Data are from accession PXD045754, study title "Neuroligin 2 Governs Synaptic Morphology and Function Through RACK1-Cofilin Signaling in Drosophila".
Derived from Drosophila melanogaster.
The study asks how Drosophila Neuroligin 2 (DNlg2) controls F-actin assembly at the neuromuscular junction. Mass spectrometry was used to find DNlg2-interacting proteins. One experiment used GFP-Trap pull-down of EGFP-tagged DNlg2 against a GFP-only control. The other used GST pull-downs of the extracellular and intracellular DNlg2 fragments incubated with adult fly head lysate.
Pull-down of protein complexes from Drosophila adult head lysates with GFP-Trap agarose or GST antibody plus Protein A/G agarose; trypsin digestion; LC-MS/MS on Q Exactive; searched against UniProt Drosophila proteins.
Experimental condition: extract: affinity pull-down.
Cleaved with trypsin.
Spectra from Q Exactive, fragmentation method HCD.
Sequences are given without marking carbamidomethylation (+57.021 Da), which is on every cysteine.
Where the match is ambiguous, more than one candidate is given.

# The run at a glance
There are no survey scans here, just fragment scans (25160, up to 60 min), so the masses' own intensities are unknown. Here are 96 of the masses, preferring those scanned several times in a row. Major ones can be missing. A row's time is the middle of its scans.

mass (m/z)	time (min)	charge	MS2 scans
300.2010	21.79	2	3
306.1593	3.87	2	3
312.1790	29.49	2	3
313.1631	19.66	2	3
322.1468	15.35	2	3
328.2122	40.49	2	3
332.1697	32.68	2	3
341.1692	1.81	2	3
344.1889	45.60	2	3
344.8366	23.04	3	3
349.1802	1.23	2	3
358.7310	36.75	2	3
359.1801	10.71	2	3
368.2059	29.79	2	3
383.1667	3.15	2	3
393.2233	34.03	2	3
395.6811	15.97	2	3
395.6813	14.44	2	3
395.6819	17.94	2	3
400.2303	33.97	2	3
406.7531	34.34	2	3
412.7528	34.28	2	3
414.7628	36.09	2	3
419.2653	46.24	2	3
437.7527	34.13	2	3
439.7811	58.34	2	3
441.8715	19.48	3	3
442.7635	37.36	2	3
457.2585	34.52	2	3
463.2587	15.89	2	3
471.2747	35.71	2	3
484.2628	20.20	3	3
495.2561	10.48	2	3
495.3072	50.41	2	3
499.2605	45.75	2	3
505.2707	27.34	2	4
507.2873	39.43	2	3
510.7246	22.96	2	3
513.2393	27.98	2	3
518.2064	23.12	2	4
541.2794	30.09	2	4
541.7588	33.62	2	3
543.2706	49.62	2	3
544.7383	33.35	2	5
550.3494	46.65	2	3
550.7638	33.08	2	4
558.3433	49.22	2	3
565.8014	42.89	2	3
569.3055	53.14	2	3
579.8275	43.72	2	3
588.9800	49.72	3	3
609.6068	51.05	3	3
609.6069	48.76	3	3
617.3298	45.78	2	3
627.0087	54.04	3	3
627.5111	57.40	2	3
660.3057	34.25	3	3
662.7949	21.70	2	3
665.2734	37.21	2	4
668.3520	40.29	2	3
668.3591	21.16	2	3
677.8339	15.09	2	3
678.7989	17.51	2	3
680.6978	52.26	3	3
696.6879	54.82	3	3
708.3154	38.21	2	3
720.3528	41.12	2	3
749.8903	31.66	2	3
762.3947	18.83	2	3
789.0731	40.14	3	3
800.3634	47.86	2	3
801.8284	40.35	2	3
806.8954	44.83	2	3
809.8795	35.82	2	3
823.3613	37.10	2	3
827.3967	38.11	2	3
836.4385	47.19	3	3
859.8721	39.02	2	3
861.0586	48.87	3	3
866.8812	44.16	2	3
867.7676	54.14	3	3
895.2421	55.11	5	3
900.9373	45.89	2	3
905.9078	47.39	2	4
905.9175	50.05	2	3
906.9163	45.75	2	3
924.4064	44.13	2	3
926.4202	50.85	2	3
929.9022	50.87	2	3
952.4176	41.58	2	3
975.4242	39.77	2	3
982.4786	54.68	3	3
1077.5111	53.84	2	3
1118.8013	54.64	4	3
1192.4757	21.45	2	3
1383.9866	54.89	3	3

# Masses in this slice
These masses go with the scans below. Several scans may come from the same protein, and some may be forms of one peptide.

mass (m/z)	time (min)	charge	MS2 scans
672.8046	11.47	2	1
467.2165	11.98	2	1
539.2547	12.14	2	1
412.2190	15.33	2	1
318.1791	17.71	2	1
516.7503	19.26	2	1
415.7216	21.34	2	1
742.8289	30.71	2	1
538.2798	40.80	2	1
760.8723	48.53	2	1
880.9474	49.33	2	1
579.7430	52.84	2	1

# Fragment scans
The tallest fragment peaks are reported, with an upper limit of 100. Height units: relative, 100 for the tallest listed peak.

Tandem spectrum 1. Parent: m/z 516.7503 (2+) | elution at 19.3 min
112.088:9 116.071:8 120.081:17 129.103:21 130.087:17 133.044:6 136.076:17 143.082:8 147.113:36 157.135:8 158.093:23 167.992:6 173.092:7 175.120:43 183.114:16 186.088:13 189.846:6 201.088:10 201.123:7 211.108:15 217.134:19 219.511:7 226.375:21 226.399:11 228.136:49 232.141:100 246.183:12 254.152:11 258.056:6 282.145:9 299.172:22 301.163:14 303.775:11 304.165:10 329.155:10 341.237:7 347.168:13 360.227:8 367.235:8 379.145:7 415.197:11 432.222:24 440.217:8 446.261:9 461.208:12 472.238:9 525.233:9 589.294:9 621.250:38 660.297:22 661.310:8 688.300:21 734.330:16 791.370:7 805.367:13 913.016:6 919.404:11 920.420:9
Likeliest peptide: INAICNN[Deamidated]GR
ID confidence: firm
Other candidates: none in contention
From: Spectrin beta chain (beta-Spec, Q00963)
Annotation: 112.09 R-NH3 immonium | 133.04 C(cam) immonium | 158.09 y1-NH3 | 175.12 y1 | 186.09 internal NA | 211.11 b2-NH3 | 228.14 b2 | 232.14 y2 | 282.15 b3-NH3 | 299.17 b3 | 347.17 y3 | 461.21 y4 | 621.25 y5 | 734.33 y6 | 805.37 y7 | 919.40 y8

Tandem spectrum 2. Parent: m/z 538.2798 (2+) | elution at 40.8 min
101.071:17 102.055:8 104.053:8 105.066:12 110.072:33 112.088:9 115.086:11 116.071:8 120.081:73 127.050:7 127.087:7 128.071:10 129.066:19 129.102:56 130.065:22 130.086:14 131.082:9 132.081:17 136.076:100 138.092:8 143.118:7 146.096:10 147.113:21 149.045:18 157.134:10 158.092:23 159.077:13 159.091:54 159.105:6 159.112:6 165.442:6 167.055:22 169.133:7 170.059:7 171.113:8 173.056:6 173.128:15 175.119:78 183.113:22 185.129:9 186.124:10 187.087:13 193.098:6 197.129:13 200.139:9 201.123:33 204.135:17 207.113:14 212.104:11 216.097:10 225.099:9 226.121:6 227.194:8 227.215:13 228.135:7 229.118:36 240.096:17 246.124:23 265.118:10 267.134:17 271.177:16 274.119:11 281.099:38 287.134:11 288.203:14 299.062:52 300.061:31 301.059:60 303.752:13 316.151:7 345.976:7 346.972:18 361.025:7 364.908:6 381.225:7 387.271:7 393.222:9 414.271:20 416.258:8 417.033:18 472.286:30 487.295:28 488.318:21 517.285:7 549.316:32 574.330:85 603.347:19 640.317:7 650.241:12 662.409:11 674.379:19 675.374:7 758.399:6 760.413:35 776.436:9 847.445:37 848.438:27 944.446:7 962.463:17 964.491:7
Likeliest peptide: LDSWSAQIR
ID confidence: firm
Other candidates: none in contention
From: Carboxylic ester hydrolase (alpha-Est7, Q9VIB5)
Annotation: 101.07 Q immonium | 112.09 R-NH3 immonium | 158.09 y1-NH3 | 159.09 W immonium | 175.12 y1 | 201.12 a2 | 229.12 b2 | 271.18 y2-NH3 | 287.13 internal SAQ | 288.20 y2 | 316.15 b3 | 416.26 y3 | 487.30 y4 | 574.33 y5 | 760.41 y6 | 847.45 y7 | 944.45 y8-H2O | 962.46 y8

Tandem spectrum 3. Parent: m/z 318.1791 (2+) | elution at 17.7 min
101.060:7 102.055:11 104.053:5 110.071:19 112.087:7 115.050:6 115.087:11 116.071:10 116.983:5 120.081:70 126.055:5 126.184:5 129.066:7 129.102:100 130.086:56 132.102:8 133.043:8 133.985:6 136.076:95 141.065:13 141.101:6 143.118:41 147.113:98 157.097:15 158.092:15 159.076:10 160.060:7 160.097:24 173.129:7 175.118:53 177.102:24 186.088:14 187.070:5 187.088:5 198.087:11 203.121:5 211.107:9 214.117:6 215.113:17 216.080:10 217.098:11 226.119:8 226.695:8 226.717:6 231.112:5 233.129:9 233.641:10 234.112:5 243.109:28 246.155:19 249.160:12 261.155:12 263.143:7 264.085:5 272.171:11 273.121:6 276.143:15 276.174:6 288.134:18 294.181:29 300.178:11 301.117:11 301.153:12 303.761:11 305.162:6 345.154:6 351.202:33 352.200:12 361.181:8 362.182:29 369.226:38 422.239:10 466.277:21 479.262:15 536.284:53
Likeliest peptide: VGGAGFK
ID confidence: firm
Other candidates: none in contention
From: 3'(2'),5'-bisphosphate nucleotidase 1 (Dmel\CG7789, Q9VAG9)
Annotation: 120.08 F immonium | 129.10 a2 | 130.09 y1-NH3 | 147.11 y1 | 157.10 b2 | 186.09 internal GGA | 214.12 b3 | 243.11 internal GGAG | 294.18 y2 | 351.20 y3 | 422.24 y4 | 479.26 y5 | 536.28 y6

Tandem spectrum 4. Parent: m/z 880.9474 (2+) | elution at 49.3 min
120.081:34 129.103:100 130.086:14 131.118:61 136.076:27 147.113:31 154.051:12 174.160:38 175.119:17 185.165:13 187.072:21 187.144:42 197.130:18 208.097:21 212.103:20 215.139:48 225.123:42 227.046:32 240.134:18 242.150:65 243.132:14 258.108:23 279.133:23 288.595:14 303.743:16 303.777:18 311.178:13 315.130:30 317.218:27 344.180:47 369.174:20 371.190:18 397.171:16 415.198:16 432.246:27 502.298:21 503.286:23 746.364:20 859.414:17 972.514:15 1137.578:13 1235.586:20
Likeliest peptide: IQEGVFDINNEANGIK
ID confidence: good
Other candidates: none in contention
From: Ras-related protein Rab-2 (Rab2, O18333)
Annotation: 120.08 F immonium | 129.10 y1-H2O | 130.09 y1-NH3 | 147.11 y1 | 225.12 b2-NH3 | 242.15 b2 | 315.13 internal QEG | 317.22 y3 | 371.19 b3 | 502.30 y5 | 972.51 y9

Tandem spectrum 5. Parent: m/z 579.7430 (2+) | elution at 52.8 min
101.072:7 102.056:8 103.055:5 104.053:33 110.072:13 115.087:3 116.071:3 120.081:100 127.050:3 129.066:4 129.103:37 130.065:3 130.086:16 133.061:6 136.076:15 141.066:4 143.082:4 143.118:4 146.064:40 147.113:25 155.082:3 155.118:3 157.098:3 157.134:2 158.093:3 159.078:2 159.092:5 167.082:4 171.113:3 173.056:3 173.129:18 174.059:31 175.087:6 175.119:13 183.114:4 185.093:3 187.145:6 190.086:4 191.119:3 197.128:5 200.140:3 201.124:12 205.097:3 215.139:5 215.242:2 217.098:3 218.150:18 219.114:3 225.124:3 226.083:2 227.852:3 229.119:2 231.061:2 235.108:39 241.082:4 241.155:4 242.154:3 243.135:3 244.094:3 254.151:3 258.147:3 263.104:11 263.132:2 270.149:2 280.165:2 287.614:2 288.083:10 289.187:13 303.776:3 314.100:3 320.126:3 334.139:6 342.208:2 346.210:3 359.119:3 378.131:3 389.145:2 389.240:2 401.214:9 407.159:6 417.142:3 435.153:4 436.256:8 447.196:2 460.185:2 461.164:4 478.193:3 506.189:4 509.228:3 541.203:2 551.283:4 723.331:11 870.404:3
Likeliest peptide: [Acetyl]-MDFGDDFAAK
ID confidence: firm
Other candidates: none in contention
From: Clathrin light chain (Clc, Q9VWA1)
Annotation: 104.05 M immonium | 115.09 internal AA-CO | 120.08 F immonium | 129.10 y1-H2O | 130.09 y1-NH3 | 143.08 internal AA | 146.06 a1 | 147.11 y1 | 173.06 internal GD | 174.06 b1 | 191.12 internal FA-CO | 200.14 y2-H2O | 201.12 y2-NH3 | 205.10 internal FG | 218.15 y2 | 219.11 internal FA | 231.06 internal DD | 235.11 internal DF-CO | 263.10 internal DF | 288.08 internal GDD | 289.19 y3 | 320.13 internal DFG | 334.14 internal DFA | 378.13 internal DDF | 435.15 internal DFGD | 436.26 y4 | 551.28 y5 | 723.33 y7 | 870.40 y8

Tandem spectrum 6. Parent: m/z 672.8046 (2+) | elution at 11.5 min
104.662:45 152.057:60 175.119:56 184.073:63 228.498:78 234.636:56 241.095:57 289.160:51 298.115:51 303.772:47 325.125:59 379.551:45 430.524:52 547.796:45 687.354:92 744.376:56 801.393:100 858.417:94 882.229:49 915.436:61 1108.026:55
Likeliest peptide: SGGGGGGGGGGGGGGGLGGR
ID confidence: good
Other candidates: none in contention
From: Serine/arginine-rich splicing factor x16 (x16, Q9V3V0)
Annotation: 175.12 y1 | 184.07 b3-H2O | 241.10 b4-H2O | 289.16 y3 | 298.12 b5-H2O | 687.35 y9 | 744.38 y10 | 801.39 y11 | 858.42 y12 | 915.44 y13

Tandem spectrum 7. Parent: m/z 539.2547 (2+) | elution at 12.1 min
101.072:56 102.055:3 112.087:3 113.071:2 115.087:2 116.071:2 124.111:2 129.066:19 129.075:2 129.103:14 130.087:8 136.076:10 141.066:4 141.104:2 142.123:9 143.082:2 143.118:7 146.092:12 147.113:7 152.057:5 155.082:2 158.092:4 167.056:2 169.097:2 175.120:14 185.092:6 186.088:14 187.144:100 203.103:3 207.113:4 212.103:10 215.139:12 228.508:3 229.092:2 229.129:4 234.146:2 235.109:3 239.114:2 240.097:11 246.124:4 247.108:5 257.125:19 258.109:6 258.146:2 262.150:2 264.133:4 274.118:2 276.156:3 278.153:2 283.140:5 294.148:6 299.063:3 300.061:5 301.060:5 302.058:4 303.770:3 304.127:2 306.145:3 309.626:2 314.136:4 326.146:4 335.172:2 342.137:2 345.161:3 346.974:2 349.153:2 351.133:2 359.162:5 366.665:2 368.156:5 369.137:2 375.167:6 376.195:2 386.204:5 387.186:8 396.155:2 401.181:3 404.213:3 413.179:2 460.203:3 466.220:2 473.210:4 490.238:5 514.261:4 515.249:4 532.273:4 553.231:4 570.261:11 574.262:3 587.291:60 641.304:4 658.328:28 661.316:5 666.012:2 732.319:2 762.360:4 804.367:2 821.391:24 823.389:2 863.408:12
Likeliest peptide: AGQYAPNNSR
ID confidence: firm
Other candidates: none in contention
From: Angiotensin-converting enzyme-related protein (Acer, Q9VLJ6)
Annotation: 101.07 a2 | 112.09 R-NH3 immonium | 129.07 b2 | 136.08 Y immonium | 141.10 internal AP-CO | 158.09 y1-NH3 | 169.10 internal AP | 175.12 y1 | 186.09 internal GQ | 207.11 internal YA-CO | 212.10 internal PN | 229.09 internal NN | 229.13 a3 | 235.11 internal YA | 239.11 b3-H2O | 240.10 b3-NH3 | 257.13 b3 | 262.15 y2 | 283.14 internal APN | 294.15 y5^2 | 326.15 internal PNN | 349.15 internal GQY | 376.20 y3 | 413.18 internal PNNS | 466.22 y8-H2O^2 | 473.21 b5-H2O | 490.24 y4 | 587.29 y5 | 641.30 y6-NH3 | 658.33 y6 | 804.37 y7-NH3 | 821.39 y7

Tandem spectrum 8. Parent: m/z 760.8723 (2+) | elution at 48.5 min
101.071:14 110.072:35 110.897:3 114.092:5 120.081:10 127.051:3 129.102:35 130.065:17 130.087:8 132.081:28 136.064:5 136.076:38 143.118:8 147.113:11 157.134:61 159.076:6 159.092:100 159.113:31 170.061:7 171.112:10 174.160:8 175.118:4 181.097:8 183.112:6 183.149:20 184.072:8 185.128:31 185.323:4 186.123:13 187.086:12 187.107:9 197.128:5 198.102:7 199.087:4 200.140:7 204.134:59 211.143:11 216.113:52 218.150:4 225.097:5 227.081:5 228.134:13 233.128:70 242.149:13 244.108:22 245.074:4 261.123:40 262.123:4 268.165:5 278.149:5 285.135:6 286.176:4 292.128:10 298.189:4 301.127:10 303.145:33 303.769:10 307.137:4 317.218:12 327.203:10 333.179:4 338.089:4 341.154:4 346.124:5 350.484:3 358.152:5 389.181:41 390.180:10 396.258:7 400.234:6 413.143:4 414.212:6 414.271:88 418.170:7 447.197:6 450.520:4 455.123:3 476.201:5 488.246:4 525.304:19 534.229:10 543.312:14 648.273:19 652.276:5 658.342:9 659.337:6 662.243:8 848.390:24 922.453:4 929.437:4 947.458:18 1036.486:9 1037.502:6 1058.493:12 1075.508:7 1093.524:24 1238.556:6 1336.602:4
Likeliest peptide: ALGWGGGYTDEPIGK
ID confidence: firm
Other candidates: none in contention
From: Eye-specific diacylglycerol kinase (rdgA, Q09103)
Annotation: 129.10 y1-H2O | 130.09 y1-NH3 | 136.08 Y immonium | 147.11 y1 | 157.13 a2 | 159.09 W immonium | 185.13 b2 | 186.12 y2-H2O | 187.11 y2-NH3 | 204.13 y2 | 242.15 b3 | 268.17 internal PIG | 301.13 internal GWG | 317.22 y3 | 346.12 internal TDE | 358.15 internal GWGG | 396.26 y4-H2O | 414.21 internal LGWG | 414.27 y4 | 525.30 y5-H2O | 543.31 y5 | 658.34 y6 | 922.45 y8 | 1036.49 y10 | 1075.51 y11-H2O | 1093.52 y11 | 1336.60 y13

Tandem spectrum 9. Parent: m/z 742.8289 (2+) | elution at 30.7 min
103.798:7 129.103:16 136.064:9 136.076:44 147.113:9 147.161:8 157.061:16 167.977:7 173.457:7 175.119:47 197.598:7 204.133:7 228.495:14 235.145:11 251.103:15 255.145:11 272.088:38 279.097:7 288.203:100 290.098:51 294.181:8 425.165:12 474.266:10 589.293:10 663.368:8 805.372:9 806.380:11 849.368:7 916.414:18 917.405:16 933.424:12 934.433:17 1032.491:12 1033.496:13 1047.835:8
Likeliest peptide: SSDYVQSEDADIR
ID confidence: firm
Other candidates: none in contention
From: Angiotensin-converting enzyme-related protein (Acer, Q9VLJ6)
Annotation: 136.08 Y immonium | 157.06 b2-H2O | 175.12 y1 | 251.10 internal DY-CO | 272.09 b3-H2O | 279.10 internal DY | 288.20 y2 | 290.10 b3 | 474.27 y4 | 589.29 y5 | 805.37 y7 | 933.42 y8 | 1032.49 y9 | 1033.50 y9+i

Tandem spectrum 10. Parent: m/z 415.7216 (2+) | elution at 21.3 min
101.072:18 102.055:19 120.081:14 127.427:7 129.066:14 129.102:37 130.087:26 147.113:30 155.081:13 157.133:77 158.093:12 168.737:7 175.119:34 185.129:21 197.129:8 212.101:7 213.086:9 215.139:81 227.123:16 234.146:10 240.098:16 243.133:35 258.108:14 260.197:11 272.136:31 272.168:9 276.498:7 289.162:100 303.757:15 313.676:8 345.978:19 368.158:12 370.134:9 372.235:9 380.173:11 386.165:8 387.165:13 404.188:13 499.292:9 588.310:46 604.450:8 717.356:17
Likeliest peptide: LEAIDNR
ID confidence: firm
Other candidates: none in contention
From: Spectrin beta chain (beta-Spec, Q00963)
Annotation: 102.06 E immonium | 157.13 internal AI-CO | 158.09 y1-NH3 | 175.12 y1 | 185.13 internal AI | 215.14 a2 | 243.13 b2 | 272.14 y2-NH3 | 289.16 y2 | 387.17 y3-NH3 | 404.19 y3 | 588.31 y5 | 717.36 y6

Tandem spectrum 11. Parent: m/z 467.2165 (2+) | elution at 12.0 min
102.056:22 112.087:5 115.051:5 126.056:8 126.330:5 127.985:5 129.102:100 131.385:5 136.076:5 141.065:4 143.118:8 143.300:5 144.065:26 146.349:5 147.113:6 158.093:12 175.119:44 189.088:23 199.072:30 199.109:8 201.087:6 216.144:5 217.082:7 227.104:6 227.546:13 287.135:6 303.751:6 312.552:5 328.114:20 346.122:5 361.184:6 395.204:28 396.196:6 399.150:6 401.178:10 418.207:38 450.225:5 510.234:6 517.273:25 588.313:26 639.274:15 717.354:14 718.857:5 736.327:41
Likeliest peptide: DTEAVGGER
ID confidence: firm
Other candidates: none in contention
From: Spectrin beta chain (beta-Spec, Q00963)
Annotation: 102.06 E immonium | 112.09 R-NH3 immonium | 115.05 internal GG | 158.09 y1-NH3 | 175.12 y1 | 189.09 a2 | 199.07 b2-H2O | 201.09 internal EA | 217.08 b2 | 287.14 y2-NH3 | 328.11 b3-H2O | 346.12 b3 | 361.18 y3 | 399.15 b4-H2O | 401.18 y4-NH3 | 418.21 y4 | 517.27 y5 | 588.31 y6 | 717.35 y7

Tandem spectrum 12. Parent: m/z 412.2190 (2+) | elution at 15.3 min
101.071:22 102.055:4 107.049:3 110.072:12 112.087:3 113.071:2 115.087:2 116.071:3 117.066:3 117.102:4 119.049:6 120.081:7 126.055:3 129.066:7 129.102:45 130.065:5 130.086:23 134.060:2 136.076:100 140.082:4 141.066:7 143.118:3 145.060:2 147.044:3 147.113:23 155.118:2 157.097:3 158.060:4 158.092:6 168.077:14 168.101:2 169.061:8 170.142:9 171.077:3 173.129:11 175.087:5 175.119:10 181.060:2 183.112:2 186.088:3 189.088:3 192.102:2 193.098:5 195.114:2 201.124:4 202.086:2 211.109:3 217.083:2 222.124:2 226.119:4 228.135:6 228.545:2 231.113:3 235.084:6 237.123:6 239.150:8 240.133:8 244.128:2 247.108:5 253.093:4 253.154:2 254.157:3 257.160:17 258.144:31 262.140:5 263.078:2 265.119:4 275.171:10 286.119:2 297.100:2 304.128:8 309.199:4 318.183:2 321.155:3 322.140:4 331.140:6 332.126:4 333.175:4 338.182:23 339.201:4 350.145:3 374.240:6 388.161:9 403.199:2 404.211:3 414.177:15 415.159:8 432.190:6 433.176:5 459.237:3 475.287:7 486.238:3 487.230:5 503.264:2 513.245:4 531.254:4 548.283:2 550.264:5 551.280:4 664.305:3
Likeliest peptide: QGYTVQK
ID confidence: good
Other candidates: none in contention
From: Angiotensin-converting enzyme-related protein (Acer, Q9VLJ6)
Annotation: 101.07 a1 | 129.10 y1-H2O | 130.09 y1-NH3 | 136.08 Y immonium | 147.11 y1 | 158.09 a2 | 168.08 b2-H2O | 169.06 b2-NH3 | 186.09 b2 | 257.16 y2-H2O | 258.14 y2-NH3 | 275.17 y2 | 304.13 internal GYT-H2O | 321.16 a3 | 322.14 internal GYT | 331.14 b3-H2O | 332.13 b3-NH3 | 374.24 y3 | 432.19 b4-H2O | 433.18 b4-NH3 | 475.29 y4 | 531.25 b5-H2O

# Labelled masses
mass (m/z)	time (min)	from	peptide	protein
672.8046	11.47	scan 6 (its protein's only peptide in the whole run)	SGGGGGGGGGGGGGGGLGGR	x16 (rests on one peptide)
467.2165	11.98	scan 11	DTEAVGGER	beta-Spec
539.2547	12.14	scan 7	AGQYAPNNSR	Acer
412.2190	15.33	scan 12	QGYTVQK	Acer
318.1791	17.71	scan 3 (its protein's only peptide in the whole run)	VGGAGFK	3'(2'),5'-bisphosphate nucleotidase 1 (Q9VAG9) (rests on one peptide)
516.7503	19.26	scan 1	INAICNN[Deamidated]GR	beta-Spec
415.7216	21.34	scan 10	LEAIDNR	beta-Spec
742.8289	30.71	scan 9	SSDYVQSEDADIR	Acer
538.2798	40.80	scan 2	LDSWSAQIR	alpha-Est7
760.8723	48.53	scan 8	ALGWGGGYTDEPIGK	rdgA
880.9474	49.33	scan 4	IQEGVFDINNEANGIK	Rab2
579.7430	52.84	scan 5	[Acetyl]-MDFGDDFAAK	Clc

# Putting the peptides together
- Scans 1, 10 and 11: 3 peptides of Spectrin beta chain (beta-Spec, Q00963). These scans cover residues 821-827, 1543-1551 and 1747-1755 of its 2291 residues.
- Scans 7, 9 and 12: 3 peptides of Angiotensin-converting enzyme-related protein (Acer, Q9VLJ6). These scans cover residues 91-103, 301-307 and 533-542 of its 630 residues.